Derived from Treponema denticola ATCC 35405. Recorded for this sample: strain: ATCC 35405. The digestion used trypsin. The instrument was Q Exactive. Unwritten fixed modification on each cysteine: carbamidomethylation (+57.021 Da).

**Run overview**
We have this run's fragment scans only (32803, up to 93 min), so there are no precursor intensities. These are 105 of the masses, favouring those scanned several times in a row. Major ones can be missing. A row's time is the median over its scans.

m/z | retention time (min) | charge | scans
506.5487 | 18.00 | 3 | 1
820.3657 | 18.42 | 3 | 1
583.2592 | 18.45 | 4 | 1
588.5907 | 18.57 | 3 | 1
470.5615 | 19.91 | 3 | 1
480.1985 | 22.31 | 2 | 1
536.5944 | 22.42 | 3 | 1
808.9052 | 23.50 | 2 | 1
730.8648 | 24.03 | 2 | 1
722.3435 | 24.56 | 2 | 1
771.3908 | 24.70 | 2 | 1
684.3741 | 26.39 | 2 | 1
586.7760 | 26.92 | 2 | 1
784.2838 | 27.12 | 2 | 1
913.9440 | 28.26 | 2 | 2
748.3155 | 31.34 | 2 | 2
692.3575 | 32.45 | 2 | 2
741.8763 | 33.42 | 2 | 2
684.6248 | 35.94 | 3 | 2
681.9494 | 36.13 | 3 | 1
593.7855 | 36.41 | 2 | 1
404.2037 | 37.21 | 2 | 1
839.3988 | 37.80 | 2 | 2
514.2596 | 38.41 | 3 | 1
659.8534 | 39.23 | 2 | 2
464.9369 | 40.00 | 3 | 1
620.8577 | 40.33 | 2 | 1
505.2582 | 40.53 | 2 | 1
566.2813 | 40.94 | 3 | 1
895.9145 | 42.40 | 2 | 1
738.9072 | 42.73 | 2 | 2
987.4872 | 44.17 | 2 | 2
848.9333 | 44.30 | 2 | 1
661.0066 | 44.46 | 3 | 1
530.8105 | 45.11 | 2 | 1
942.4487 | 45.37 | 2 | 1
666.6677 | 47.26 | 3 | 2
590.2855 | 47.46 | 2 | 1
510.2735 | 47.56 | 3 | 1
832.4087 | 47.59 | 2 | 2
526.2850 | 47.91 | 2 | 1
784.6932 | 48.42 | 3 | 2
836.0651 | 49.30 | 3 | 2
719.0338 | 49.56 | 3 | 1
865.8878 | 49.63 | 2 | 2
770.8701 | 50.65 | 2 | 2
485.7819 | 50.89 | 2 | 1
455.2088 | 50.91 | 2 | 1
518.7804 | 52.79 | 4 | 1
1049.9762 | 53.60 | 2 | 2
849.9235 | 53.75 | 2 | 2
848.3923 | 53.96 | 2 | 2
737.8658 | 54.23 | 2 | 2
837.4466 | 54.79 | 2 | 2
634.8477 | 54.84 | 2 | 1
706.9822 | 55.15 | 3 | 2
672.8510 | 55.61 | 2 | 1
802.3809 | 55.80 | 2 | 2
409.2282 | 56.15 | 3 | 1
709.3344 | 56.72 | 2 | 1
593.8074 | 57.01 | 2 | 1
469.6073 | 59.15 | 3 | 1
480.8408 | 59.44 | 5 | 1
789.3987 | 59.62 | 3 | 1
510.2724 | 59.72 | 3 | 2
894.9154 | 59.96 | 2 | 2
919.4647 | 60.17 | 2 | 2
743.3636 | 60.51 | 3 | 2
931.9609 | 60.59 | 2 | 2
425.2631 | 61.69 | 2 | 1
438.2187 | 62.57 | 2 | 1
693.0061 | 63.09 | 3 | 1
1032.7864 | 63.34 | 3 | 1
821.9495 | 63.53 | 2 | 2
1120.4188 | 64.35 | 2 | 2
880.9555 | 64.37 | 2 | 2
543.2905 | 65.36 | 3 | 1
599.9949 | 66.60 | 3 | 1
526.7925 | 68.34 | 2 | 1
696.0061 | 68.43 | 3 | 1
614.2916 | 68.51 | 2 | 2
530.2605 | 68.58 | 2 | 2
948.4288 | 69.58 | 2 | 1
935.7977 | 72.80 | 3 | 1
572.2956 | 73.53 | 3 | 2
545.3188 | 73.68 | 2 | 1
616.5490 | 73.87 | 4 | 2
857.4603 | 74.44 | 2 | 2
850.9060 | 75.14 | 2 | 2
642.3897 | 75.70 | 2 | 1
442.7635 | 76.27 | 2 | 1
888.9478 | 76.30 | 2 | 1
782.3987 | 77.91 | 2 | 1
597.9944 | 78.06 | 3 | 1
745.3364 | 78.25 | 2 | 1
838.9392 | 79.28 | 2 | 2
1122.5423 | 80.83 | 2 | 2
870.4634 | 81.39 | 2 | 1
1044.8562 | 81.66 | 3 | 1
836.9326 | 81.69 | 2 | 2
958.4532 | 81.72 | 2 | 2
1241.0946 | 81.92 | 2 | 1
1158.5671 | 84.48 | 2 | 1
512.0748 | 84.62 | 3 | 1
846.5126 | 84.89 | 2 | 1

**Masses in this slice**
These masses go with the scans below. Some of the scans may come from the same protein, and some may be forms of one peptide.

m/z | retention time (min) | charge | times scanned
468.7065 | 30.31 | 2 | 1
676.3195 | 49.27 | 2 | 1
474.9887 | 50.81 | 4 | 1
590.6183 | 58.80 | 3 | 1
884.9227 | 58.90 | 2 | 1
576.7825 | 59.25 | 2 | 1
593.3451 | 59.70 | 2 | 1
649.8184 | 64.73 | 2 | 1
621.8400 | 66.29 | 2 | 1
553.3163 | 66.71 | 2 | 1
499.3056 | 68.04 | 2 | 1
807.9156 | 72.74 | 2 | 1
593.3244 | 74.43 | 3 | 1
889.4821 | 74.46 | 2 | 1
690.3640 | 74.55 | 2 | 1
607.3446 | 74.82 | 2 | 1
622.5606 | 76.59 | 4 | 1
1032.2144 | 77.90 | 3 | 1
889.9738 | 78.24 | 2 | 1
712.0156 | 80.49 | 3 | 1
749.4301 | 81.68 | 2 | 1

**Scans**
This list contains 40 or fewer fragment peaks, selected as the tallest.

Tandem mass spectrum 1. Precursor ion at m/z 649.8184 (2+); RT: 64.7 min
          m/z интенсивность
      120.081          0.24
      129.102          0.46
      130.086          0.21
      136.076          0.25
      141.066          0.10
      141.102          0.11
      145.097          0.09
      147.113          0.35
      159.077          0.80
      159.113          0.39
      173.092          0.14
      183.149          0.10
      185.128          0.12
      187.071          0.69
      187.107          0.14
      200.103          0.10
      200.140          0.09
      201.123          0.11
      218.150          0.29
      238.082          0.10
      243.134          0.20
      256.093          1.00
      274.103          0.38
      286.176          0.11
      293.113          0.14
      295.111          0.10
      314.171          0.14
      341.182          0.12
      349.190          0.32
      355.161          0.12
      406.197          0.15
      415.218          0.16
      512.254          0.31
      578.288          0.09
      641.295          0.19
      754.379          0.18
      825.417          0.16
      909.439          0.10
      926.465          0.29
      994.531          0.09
Suggested sequence: DASVTAIEYMAK, probability 0.99
From: Na(+)-translocating NADH-quinone reductase, C subunit (nqrC, Q73PG3)
Assigned peaks: b3-H2O (256.093) | a2 (159.077) | b2 (187.071) | y1-H2O (129.102) | SV-CO internal (159.113) | b3 (274.103) | y1 (147.113) | y3 (349.190) | y4 (512.254) | y2 (218.150) | y8 (926.465) | imm Y (136.076) | y1-NH3 (130.086) | IE internal (243.134) | y5 (641.295) | y6 (754.379) | TAIE internal (415.218) | y7 (825.417) | IEY internal (406.197) | EY internal (293.113) | AIE internal (314.171) | TA internal (173.092) | SV internal (187.107) | AI internal (185.128) | b4-H2O (355.161) | TAI internal (286.176) | y2-NH3 (201.123) | YM internal (295.111) | y8-NH3 (909.439) | y2-H2O (200.140) | TA-CO internal (145.097)

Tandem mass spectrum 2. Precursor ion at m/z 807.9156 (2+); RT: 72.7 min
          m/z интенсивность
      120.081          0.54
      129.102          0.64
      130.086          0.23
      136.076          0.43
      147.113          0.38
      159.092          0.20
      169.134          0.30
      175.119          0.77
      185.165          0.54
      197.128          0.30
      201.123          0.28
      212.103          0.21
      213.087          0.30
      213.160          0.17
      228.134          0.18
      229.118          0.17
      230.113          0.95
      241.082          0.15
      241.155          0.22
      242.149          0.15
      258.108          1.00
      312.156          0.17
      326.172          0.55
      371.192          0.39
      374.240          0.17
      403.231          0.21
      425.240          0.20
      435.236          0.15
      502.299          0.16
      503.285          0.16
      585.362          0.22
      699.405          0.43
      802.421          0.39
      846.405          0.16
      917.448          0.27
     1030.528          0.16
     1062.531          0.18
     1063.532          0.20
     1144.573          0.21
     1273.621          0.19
Suggested sequence: VIQENLDNWVIDR as its M+1 isotope, probability 0.95
From: Transcription antitermination protein NusB (nusB, Q73M53)
Assigned peaks: y1 (175.119) | a2 (185.165) | y6 (802.421) | IQE internal (371.192) | y7 (917.448) | y3 (403.231) | y9 (1144.573) | imm W (159.092) | y10 (1273.621) | b2 (213.160) | y4 (502.299) | y8 (1030.528)

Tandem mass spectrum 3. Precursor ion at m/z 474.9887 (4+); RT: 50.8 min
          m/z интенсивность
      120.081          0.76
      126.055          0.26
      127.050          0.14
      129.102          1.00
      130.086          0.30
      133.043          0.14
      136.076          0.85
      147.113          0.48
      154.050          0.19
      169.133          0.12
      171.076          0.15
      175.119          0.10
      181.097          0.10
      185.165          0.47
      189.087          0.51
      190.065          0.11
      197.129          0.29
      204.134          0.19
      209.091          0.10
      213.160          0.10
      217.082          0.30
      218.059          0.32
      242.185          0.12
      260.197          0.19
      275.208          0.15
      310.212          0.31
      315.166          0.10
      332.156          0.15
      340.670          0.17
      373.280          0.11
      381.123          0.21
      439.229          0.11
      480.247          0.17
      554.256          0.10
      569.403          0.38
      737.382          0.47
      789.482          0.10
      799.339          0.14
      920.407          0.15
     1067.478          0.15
Suggested sequence: SEEPFGDRDLAYEIKK, probability 0.60
From: Small ribosomal subunit protein bS6 (rpsF, Q73M32), if the peptide is right
Assigned peaks: y1-H2O (129.102) | imm Y (136.076) | imm F (120.081) | a2 (189.087) | y1 (147.113) | y1-NH3 (130.086) | b2 (217.082) | y2 (275.208)

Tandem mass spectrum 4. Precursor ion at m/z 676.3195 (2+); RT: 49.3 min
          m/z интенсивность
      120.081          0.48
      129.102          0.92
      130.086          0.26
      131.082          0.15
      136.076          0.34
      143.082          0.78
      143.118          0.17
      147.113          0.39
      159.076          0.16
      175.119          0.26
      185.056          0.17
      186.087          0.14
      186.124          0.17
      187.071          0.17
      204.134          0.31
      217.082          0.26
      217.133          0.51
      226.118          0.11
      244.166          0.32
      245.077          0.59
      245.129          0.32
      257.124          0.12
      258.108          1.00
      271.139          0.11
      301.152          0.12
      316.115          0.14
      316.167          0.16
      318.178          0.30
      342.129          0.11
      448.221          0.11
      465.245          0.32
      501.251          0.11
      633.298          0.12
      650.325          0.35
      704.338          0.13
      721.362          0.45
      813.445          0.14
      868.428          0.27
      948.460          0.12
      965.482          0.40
Suggested sequence: AADEPFAGQFNGK, probability 0.99
From: Na(+)-translocating NADH-quinone reductase, C subunit (nqrC, Q73PG3)
Assigned peaks: b3 (258.108) | y1-H2O (129.102) | b2 (143.082) | DE internal (245.077) | PF-CO internal (217.133) | imm F (120.081) | y7 (721.362) | y9 (965.482) | y1 (147.113) | y6 (650.325) | y4 (465.245) | PF internal (245.129) | y2 (204.134) | y3 (318.178) | y8 (868.428) | y1-NH3 (130.086) | DE-CO internal (217.082) | y2-H2O (186.124) | AD internal (187.071) | AD-CO internal (159.076) | PFA internal (316.167) | ADE internal (316.115) | GQ internal (186.087) | y7-NH3 (704.338) | AGQ internal (257.124) | y9-NH3 (948.460) | y6-NH3 (633.298) | y3-NH3 (301.152) | y4-NH3 (448.221) | DEP internal (342.129)

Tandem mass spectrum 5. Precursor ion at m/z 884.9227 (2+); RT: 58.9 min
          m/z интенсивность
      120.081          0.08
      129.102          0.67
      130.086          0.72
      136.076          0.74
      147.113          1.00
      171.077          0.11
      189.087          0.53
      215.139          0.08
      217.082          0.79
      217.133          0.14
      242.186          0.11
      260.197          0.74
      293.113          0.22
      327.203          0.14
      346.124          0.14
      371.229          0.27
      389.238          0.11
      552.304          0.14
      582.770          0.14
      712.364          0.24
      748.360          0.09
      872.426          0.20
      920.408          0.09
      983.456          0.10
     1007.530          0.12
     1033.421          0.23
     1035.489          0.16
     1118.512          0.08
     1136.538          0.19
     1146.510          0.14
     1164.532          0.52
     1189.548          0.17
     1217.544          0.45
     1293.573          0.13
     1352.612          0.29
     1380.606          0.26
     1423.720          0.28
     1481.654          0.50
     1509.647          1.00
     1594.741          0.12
Suggested sequence: SEEPFGDRDLAYEIK, probability 0.99
From: Small ribosomal subunit protein bS6 (rpsF, Q73M32)
Assigned peaks: b13 (1509.647) | y1 (147.113) | b2 (217.082) | imm Y (136.076) | y2 (260.197) | y1-NH3 (130.086) | y1-H2O (129.102) | a2 (189.087) | a13 (1481.654) | b11 (1217.544) | a12 (1352.612) | y12 (1423.720) | y3-H2O (371.229) | b12 (1380.606) | y12²⁺ (712.364) | b9 (1033.421) | YE internal (293.113) | a11 (1189.548) | b3 (346.124) | b10 (1146.510) | y4 (552.304) | y2-H2O (242.186) | y3 (389.238) | a10 (1118.512) | imm F (120.081)

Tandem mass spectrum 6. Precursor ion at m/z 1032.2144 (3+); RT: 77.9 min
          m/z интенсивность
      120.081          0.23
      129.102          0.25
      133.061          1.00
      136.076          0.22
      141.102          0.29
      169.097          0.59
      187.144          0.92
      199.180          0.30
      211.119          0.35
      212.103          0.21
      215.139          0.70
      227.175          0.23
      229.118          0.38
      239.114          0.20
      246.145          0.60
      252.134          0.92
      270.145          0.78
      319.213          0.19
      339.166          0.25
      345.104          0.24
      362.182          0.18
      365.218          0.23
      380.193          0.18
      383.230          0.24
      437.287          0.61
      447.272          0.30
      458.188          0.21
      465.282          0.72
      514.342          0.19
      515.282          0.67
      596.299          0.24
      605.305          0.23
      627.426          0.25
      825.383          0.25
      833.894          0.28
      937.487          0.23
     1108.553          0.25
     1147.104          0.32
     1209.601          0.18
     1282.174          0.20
Suggested sequence: no confident match

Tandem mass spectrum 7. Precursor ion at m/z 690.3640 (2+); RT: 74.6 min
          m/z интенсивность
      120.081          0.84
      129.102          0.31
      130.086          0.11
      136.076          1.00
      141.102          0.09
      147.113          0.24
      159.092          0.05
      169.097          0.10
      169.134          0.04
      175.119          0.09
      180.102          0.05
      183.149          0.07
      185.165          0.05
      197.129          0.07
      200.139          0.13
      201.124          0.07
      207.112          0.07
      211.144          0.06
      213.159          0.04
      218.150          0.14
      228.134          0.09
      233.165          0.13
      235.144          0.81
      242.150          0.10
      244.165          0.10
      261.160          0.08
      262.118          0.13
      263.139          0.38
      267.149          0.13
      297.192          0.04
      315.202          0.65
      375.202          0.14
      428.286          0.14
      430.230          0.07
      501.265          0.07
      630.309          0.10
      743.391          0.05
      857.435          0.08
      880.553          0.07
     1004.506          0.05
Suggested sequence: YVLFNIEADPAK, probability 0.99
From: Small ribosomal subunit protein bS6 (rpsF, Q73M32)
Assigned peaks: imm Y (136.076) | imm F (120.081) | a2 (235.144) | y3 (315.202) | b2 (263.139) | y1-H2O (129.102) | y1 (147.113) | y2 (218.150) | LFN internal (375.202) | LF-CO internal (233.165) | y2-H2O (200.139) | FN internal (262.118) | y1-NH3 (130.086) | PA internal (169.097) | y6 (630.309) | NI internal (228.134) | PA-CO internal (141.102) | y8 (857.435) | LF internal (261.160) | y4 (430.230) | y5 (501.265) | y2-NH3 (201.124) | y9 (1004.506) | VL-CO internal (185.165) | y7 (743.391) | y3-H2O (297.192) | VL internal (213.159)

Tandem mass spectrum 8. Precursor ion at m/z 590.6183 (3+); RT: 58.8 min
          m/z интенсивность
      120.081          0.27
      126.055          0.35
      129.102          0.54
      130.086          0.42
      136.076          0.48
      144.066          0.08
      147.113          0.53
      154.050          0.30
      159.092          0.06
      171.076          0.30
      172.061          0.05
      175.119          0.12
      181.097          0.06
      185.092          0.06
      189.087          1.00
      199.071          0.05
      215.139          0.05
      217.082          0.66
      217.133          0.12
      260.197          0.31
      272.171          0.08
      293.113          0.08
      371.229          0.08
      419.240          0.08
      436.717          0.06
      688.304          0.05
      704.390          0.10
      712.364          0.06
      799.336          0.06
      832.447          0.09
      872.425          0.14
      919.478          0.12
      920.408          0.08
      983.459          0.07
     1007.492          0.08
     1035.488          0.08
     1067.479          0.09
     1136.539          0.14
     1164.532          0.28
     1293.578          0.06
Suggested sequence: SEEPFGDRDLAYEIK as its M+1 isotope, probability 0.90
From: Small ribosomal subunit protein bS6 (rpsF, Q73M32)
Assigned peaks: a2 (189.087) | b2 (217.082) | y1-H2O (129.102) | y1 (147.113) | imm Y (136.076) | y1-NH3 (130.086) | y2 (260.197) | imm F (120.081) | y3-H2O (371.229) | YE internal (293.113) | y12²⁺ (712.364) | PFGDRD internal (688.304) | b2-H2O (199.071)

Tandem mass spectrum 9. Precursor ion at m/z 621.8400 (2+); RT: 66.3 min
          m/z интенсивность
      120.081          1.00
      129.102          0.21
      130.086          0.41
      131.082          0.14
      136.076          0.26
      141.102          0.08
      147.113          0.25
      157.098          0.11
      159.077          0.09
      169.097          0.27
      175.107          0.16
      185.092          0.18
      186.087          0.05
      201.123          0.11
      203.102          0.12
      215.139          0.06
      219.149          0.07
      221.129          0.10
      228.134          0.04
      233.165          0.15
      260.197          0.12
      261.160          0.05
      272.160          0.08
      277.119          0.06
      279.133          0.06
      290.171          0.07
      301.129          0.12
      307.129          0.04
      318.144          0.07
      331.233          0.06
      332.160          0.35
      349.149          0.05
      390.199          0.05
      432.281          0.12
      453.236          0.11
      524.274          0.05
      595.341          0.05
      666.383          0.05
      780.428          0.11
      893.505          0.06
Suggested sequence: TTFLNAYTAIK, probability 0.99
From: Na(+)-translocating NADH-quinone reductase, C subunit (nqrC, Q73PG3)
Assigned peaks: imm F (120.081) | y1-NH3 (130.086) | b3-H2O (332.160) | imm Y (136.076) | y1 (147.113) | y1-H2O (129.102) | b2-H2O (185.092) | a2 (175.107) | FL-CO internal (233.165) | y4 (432.281) | y2 (260.197) | b2 (203.102) | y7 (780.428) | y8 (893.505) | y3 (331.233) | FL internal (261.160) | y6 (666.383) | NAY internal (349.149) | y5 (595.341) | NA internal (186.087) | LN internal (228.134)

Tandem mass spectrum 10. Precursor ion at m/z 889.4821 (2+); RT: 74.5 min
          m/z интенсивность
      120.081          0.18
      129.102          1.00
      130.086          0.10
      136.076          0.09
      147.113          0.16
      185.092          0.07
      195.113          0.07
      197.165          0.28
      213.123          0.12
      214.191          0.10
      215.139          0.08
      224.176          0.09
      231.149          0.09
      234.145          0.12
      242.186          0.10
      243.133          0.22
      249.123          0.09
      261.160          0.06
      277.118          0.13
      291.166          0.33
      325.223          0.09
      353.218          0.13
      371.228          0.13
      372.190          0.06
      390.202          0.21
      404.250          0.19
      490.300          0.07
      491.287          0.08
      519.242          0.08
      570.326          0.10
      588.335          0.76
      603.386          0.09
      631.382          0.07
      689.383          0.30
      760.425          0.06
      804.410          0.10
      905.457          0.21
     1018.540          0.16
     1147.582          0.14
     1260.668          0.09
Suggested sequence: KIEFLELTDTPSLGSK, probability 0.99
From: Na(+)-translocating NADH-quinone reductase, C subunit (nqrC, Q73PG3)
Assigned peaks: y1-H2O (129.102) | y6 (588.335) | y3 (291.166) | y7 (689.383) | IE internal (243.133) | y9 (905.457) | IEF internal (390.202) | y4 (404.250) | imm F (120.081) | y10 (1018.540) | y1 (147.113) | y11 (1147.582) | EF internal (277.118) | b3-H2O (353.218) | b3 (371.228) | y2 (234.145) | y1-NH3 (130.086) | a2 (214.191) | y6-H2O (570.326) | y8 (804.410) | b2 (242.186) | a5 (603.386) | b2-H2O (224.176) | y12 (1260.668) | EF-CO internal (249.123) | LT internal (215.139) | y5 (491.287) | EFLE internal (519.242) | b5 (631.382) | PS internal (185.092) | FL internal (261.160) | IEF-H2O internal (372.190) | b6 (760.425)

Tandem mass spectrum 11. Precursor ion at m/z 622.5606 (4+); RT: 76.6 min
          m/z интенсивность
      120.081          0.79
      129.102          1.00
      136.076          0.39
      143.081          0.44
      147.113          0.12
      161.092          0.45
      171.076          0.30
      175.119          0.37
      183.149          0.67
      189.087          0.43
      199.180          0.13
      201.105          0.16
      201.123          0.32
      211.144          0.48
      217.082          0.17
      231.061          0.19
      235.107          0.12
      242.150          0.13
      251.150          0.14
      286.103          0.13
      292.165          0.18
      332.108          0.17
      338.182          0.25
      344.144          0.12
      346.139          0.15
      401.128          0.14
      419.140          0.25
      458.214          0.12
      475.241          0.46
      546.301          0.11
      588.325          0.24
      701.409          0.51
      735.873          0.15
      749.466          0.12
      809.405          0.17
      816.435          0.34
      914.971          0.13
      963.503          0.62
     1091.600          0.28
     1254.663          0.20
Suggested sequence: STDDLQPLFSEYKFDLIHYR, probability 0.99
From: Response regulatory domain-containing protein (TDE_1088, Q73NR4)
Assigned peaks: imm F (120.081) | PL-CO internal (183.149) | y7 (963.503) | y5 (701.409) | PL internal (211.144) | y3 (475.241) | a2 (161.092) | b2 (189.087) | imm Y (136.076) | y1 (175.119) | y6 (816.435) | b2-H2O (171.076) | y8 (1091.600) | y2 (338.182) | b4 (419.140) | y4 (588.325) | y9 (1254.663) | DD internal (231.061) | YK internal (292.165) | y12²⁺ (809.405) | TDD internal (332.108) | TD internal (217.082) | y11²⁺ (735.873) | IH internal (251.150) | b4-H2O (401.128) | LQ internal (242.150) | b3-H2O (286.103) | DDL internal (344.144) | y3-NH3 (458.214) | FS internal (235.107) | y8²⁺ (546.301)

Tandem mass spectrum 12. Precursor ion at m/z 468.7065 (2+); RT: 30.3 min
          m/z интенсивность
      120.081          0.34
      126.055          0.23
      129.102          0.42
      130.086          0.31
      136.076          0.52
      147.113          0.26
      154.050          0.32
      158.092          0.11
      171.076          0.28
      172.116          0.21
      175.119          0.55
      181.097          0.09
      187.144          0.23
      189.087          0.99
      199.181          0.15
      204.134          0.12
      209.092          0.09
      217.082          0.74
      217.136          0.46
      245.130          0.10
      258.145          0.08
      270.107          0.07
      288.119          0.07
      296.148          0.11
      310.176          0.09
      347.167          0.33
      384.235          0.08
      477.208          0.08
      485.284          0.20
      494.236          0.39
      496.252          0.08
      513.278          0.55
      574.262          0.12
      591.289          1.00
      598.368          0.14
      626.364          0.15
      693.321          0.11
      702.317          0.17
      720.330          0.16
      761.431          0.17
Compared with scan 5, the neutral mass is about 832.43 Da lighter. Shared peaks include scan 5's b2. Moved by the same mass, divided by the ion's charge: that scan's y12 to 591.289 (y5 here), y12²⁺ to 296.148 (y5²⁺ here).
Suggested sequence: SEEPFGDR, probability 0.95
From: Small ribosomal subunit protein bS6 (rpsF, Q73M32)
Assigned peaks: y5 (591.289) | a2 (189.087) | b2 (217.082) | y1 (175.119) | PF-CO internal (217.136) | y4 (494.236) | imm F (120.081) | y3 (347.167) | y6-H2O (702.317) | y6 (720.330) | y5-NH3 (574.262) | y1-NH3 (158.092) | y5²⁺ (296.148) | PF internal (245.130) | y4-NH3 (477.208)

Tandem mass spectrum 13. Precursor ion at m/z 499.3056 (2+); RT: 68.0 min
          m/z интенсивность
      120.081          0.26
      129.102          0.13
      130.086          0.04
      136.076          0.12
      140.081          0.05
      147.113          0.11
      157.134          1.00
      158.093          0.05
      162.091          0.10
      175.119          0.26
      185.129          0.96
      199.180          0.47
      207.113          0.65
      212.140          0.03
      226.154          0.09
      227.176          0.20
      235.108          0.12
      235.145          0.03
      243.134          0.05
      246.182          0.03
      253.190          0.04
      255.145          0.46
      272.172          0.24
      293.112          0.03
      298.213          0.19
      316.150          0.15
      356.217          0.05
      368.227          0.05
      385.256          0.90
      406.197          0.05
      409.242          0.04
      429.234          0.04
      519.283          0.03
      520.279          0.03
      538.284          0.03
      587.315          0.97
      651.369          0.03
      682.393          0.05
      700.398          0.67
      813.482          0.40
Suggested sequence: ALLISDLPR, probability 0.99
From: Response regulatory domain-containing protein (TDE_1088, Q73NR4)
Assigned peaks: a2 (157.134) | y5 (587.315) | b2 (185.129) | y3 (385.256) | y6 (700.398) | LL-CO internal (199.180) | y2-NH3 (255.145) | y7 (813.482) | y1 (175.119) | y2 (272.172) | LL internal (227.176) | b3 (298.213) | ISD internal (316.150) | y6-H2O (682.393) | y1-NH3 (158.093) | y3-NH3 (368.227) | LISD internal (429.234)

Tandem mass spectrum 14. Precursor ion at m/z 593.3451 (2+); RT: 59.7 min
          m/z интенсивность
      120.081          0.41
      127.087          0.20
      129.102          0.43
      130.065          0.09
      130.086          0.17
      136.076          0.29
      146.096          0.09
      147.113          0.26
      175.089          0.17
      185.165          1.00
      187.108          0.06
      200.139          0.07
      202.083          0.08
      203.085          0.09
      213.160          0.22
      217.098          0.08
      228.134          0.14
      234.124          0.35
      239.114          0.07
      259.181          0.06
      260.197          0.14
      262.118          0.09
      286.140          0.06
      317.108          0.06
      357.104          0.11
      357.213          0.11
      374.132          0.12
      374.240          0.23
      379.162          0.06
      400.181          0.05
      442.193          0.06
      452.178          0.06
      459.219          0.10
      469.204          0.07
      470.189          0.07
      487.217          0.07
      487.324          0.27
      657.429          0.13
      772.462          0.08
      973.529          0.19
Suggested sequence: IVSNDGILNLK, probability 0.99
From: Response regulatory domain-containing protein (TDE_1088, Q73NR4)
Assigned peaks: a2 (185.165) | y1-H2O (129.102) | y4 (487.324) | y1 (147.113) | y3 (374.240) | b2 (213.160) | y9 (973.529) | y1-NH3 (130.086) | LN internal (228.134) | y2 (260.197) | y6 (657.429) | SNDG internal (374.132) | y3-NH3 (357.213) | y7 (772.462) | SN internal (202.083) | LN-CO internal (200.139) | DGI internal (286.140) | VS internal (187.108) | SND internal (317.108) | NDGI internal (400.181)

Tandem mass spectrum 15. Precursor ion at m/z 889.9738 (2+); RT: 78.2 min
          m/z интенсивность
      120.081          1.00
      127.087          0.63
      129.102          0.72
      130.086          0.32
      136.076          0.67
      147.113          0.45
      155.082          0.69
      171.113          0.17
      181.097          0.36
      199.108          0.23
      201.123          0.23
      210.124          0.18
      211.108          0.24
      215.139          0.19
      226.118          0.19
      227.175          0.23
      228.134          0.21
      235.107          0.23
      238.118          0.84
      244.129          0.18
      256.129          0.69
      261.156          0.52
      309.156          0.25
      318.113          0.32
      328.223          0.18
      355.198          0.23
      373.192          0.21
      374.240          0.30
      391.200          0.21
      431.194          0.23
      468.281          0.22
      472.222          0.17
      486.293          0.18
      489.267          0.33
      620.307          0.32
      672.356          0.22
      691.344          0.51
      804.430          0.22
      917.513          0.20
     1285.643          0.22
Suggested sequence: GPTYASATILIAMDLNK, probability 0.98
From: Na(+)-translocating NADH-quinone reductase, C subunit (nqrC, Q73PG3)
Assigned peaks: b3-H2O (238.118) | y1-H2O (129.102) | b2 (155.082) | b3 (256.129) | imm Y (136.076) | a2 (127.087) | y2 (261.156) | y6 (691.344) | y1 (147.113) | PT-H2O internal (181.097) | y4 (489.267) | y1-NH3 (130.086) | AMD internal (318.113) | y5 (620.307) | y3 (374.240) | PT internal (199.108) | IL internal (227.175) | IAMD internal (431.194) | YA internal (235.107) | y7 (804.430) | a3 (228.134) | y8 (917.513) | TI internal (215.139) | TIL internal (328.223) | y2-NH3 (244.129) | PT-CO internal (171.113) | b5-H2O (472.222)

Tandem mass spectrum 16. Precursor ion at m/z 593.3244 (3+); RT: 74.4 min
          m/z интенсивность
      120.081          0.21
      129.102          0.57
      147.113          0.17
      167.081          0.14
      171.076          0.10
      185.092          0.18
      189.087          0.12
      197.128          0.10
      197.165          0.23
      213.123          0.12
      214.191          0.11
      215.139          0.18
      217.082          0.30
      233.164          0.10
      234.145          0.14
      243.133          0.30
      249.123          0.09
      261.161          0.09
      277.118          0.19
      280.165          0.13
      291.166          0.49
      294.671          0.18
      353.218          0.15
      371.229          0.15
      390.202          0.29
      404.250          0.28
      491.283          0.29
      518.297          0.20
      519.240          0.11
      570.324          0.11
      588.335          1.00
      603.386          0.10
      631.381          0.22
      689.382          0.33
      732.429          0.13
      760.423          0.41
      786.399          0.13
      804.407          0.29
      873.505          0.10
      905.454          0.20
Same neutral mass as scan 10, at another charge and at about the same time. Recurring here: that scan's y2, y3, y4, y5, y6, y7, y8 and y9.
Suggested sequence: KIEFLELTDTPSLGSK, probability 0.99
From: Na(+)-translocating NADH-quinone reductase, C subunit (nqrC, Q73PG3)
Assigned peaks: y6 (588.335) | y1-H2O (129.102) | y3 (291.166) | b6 (760.423) | y7 (689.382) | TD internal (217.082) | IE internal (243.133) | IEF internal (390.202) | y8 (804.407) | y5 (491.283) | y4 (404.250) | b5 (631.381) | imm F (120.081) | b4 (518.297) | y9 (905.454) | EF internal (277.118) | LT internal (215.139) | y6²⁺ (294.671) | PS internal (185.092) | y1 (147.113) | b3 (371.229) | b3-H2O (353.218) | y2 (234.145) | PS-H2O internal (167.081) | a6 (732.429) | y8-H2O (786.399) | TD-CO internal (189.087) | y6-H2O (570.324) | a2 (214.191) | a5 (603.386) | FL-CO internal (233.164) | LT-H2O internal (197.128) | b7 (873.505) | EF-CO internal (249.123) | FL internal (261.161)

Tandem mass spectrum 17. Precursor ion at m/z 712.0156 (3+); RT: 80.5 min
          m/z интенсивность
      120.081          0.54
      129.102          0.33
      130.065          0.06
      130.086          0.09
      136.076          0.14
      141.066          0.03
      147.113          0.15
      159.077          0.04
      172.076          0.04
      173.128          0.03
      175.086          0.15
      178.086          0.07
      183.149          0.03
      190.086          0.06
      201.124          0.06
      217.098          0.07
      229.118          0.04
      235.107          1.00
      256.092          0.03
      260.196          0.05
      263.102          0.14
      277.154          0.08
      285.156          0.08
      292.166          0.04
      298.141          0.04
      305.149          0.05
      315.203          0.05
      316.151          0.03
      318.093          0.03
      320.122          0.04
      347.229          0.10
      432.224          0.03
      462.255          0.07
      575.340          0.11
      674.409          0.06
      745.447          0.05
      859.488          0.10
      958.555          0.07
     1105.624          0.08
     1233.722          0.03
Suggested sequence: DFGTDDSYKFVNAVLDSIK, probability 0.99
From: Transcription antitermination protein NusB (nusB, Q73M53)
Assigned peaks: a2 (235.107) | imm F (120.081) | y1-H2O (129.102) | y1 (147.113) | imm Y (136.076) | b2 (263.102) | y5 (575.340) | y3 (347.229) | y8 (859.488) | y1-NH3 (130.086) | y10 (1105.624) | VNA internal (285.156) | y4 (462.255) | y9 (958.555) | SI internal (201.124) | y6 (674.409) | y7 (745.447) | y2 (260.196) | YK internal (292.166) | b3 (320.122) | GT internal (159.077) | LD internal (229.118) | LDS-H2O internal (298.141) | y11 (1233.722) | FVNA internal (432.224) | LDS internal (316.151) | GT-H2O internal (141.066) | SI-CO internal (173.128) | DDS internal (318.093)

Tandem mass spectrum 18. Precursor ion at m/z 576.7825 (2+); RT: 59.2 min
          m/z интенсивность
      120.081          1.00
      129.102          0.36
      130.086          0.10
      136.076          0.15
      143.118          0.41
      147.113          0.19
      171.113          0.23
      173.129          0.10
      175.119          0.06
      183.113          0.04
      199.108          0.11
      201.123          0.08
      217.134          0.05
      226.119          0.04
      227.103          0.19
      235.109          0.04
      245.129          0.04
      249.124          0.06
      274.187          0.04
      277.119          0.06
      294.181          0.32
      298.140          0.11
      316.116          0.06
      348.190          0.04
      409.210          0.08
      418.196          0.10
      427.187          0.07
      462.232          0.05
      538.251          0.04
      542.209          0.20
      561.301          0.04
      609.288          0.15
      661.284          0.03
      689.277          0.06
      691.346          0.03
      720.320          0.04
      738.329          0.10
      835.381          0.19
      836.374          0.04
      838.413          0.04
Suggested sequence: AVFPEAEDFK, probability 0.99
From: Na(+)-translocating NADH-quinone reductase, C subunit (nqrC, Q73PG3)
Assigned peaks: imm F (120.081) | a2 (143.118) | y1-H2O (129.102) | y2 (294.181) | b2 (171.113) | PEAED internal (542.209) | y7 (835.381) | PE internal (227.103) | y1 (147.113) | y5 (609.288) | PE-CO internal (199.108) | PEA internal (298.140) | y6 (738.329) | y1-NH3 (130.086) | y7²⁺ (418.196) | y3 (409.210) | AED internal (316.116) | PEAEDF internal (689.277) | FP-CO internal (217.134) | y4 (538.251) | FP internal (245.129) | y6-H2O (720.320)

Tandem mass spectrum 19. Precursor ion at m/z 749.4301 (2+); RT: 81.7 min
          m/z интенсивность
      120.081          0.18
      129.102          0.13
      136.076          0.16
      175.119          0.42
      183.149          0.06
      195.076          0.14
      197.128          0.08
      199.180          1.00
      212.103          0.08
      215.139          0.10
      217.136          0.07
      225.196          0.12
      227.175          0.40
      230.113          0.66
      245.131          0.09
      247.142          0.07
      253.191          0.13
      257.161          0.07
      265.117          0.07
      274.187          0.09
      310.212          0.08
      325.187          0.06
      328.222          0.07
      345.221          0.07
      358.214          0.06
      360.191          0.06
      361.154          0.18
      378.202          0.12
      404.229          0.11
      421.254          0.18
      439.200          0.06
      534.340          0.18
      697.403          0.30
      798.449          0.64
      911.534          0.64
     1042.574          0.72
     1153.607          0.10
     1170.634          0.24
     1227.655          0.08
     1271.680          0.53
Suggested sequence: LITQMLTYLFVR, probability 0.99
From: Small ribosomal subunit protein bS6 (rpsF, Q73M32)
Assigned peaks: a2 (199.180) | y8 (1042.574) | TQ internal (230.113) | y6 (798.449) | y7 (911.534) | y10 (1271.680) | y1 (175.119) | b2 (227.175) | y5 (697.403) | y9 (1170.634) | y3 (421.254) | y4 (534.340) | TQM internal (361.154) | imm F (120.081) | imm Y (136.076) | LTY internal (378.202) | y3-NH3 (404.229) | IT internal (215.139) | y9-NH3 (1153.607) | y2 (274.187) | ML internal (245.131) | TQ-H2O internal (212.103) | IT-H2O internal (197.128) | b3-H2O (310.212) | TY internal (265.117) | ML-CO internal (217.136) | b3 (328.222) | y2-NH3 (257.161) | FV internal (247.142) | LTY-H2O internal (360.191)

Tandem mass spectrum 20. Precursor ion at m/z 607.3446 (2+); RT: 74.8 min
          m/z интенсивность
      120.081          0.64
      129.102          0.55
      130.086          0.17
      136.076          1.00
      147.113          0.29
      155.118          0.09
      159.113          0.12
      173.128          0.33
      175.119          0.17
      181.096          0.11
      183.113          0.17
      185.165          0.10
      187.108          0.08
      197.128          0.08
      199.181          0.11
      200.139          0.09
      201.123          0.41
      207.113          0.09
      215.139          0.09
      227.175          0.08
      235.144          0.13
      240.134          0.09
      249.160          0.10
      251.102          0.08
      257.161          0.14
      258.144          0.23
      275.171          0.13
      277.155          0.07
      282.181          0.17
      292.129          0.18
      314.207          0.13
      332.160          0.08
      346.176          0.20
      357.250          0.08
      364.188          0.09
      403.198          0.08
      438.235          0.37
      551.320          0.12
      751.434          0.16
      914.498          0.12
Suggested sequence: LSVYSLIYQK, probability 0.99
From: Transcription antitermination protein NusB (nusB, Q73M53)
Assigned peaks: imm Y (136.076) | y1-H2O (129.102) | b2 (201.123) | y3 (438.235) | a2 (173.128) | y1 (147.113) | y2-NH3 (258.144) | YSL-H2O internal (346.176) | YQ internal (292.129) | b2-H2O (183.113) | y1-NH3 (130.086) | b3-H2O (282.181) | y6 (751.434) | y2-H2O (257.161) | y2 (275.171) | SLI internal (314.207) | SV-CO internal (159.113) | y7 (914.498) | y4 (551.320) | LI-CO internal (199.181) | IY-CO internal (249.160) | YSL internal (364.188) | YS internal (251.102) | SV internal (187.108) | LI internal (227.175) | IY internal (277.155)

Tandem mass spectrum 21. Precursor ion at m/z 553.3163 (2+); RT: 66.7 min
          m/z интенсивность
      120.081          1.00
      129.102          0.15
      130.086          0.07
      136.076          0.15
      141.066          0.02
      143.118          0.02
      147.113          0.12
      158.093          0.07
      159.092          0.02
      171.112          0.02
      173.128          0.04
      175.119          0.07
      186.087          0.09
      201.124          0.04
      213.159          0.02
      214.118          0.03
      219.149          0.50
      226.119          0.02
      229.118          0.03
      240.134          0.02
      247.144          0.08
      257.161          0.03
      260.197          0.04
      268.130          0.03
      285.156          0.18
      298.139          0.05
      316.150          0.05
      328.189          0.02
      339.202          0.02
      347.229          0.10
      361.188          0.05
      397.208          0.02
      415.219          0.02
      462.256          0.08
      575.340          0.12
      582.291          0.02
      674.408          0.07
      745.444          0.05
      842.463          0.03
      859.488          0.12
Relative to scan 17, the neutral mass is about 1028.41 Da lighter. Shared peaks include scan 17's y1, y2, y3, y4, y5, y6, y7 and y8.
Suggested sequence: FVNAVLDSIK, probability 0.99
From: Transcription antitermination protein NusB (nusB, Q73M53)
Assigned peaks: imm F (120.081) | a2 (219.149) | VNA internal (285.156) | y1-H2O (129.102) | y1 (147.113) | y5 (575.340) | y8 (859.488) | y3 (347.229) | NA internal (186.087) | y4 (462.256) | b2 (247.144) | NA-CO internal (158.093) | y6 (674.408) | y1-NH3 (130.086) | y7 (745.444) | LDS internal (316.150) | b3 (361.188) | LDS-H2O internal (298.139) | y2 (260.197) | SI internal (201.124) | SI-CO internal (173.128) | VN internal (214.118) | y8-NH3 (842.463) | LD internal (229.118) | AV-CO internal (143.118) | VLDS internal (415.219) | VL internal (213.159) | AV internal (171.112) | VLD internal (328.189)

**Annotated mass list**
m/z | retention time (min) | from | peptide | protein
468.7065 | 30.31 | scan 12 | SEEPFGDR | rpsF
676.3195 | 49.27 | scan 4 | AADEPFAGQFNGK | nqrC
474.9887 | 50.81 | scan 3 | SEEPFGDRDLAYEIKK (uncertain) | rpsF, if the peptide is right
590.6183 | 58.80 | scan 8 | SEEPFGDRDLAYEIK as its M+1 isotope | rpsF
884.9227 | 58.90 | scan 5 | SEEPFGDRDLAYEIK | rpsF
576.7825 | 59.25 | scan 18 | AVFPEAEDFK | nqrC
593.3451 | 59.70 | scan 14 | IVSNDGILNLK | Response regulatory domain-containing protein (Q73NR4)
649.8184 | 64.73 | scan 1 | DASVTAIEYMAK | nqrC
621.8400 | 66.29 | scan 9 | TTFLNAYTAIK | nqrC
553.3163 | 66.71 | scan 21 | FVNAVLDSIK | nusB
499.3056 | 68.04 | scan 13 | ALLISDLPR | Response regulatory domain-containing protein (Q73NR4)
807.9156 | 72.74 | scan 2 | VIQENLDNWVIDR as its M+1 isotope | nusB
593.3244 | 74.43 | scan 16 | KIEFLELTDTPSLGSK | nqrC
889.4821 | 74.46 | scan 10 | KIEFLELTDTPSLGSK | nqrC
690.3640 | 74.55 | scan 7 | YVLFNIEADPAK | rpsF
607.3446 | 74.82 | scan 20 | LSVYSLIYQK | nusB
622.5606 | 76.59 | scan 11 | STDDLQPLFSEYKFDLIHYR | Response regulatory domain-containing protein (Q73NR4)
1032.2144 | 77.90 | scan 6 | unknown | -
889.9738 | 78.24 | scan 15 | GPTYASATILIAMDLNK | nqrC
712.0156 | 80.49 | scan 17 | DFGTDDSYKFVNAVLDSIK | nusB
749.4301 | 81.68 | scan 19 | LITQMLTYLFVR | rpsF

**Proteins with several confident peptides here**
- Scans 1, 4, 9, 10, 15, 16 and 18: 6 peptides of Na(+)-translocating NADH-quinone reductase, C subunit (nqrC, Q73PG3). These scans cover residues 47-56, 69-79, 92-108, 112-140 and 171-182 of its 189 residues.
- Scans 2, 17, 20 and 21: 4 peptides of Transcription antitermination protein NusB (nusB, Q73M53). These scans cover residues 66-78, 89-98 and 115-133 of its 136 residues.
- Scans 5, 7, 8, 12 and 19: 4 peptides of Small ribosomal subunit protein bS6 (rpsF, Q73M32). These scans cover residues 37-51, 58-69 and 79-90 of its 93 residues. Scan 3 may belong here too.
- Scans 11, 13 and 14: 3 peptides of Response regulatory domain-containing protein (TDE_1088, Q73NR4). These scans cover residues 3-31 and 199-209 of its 226 residues.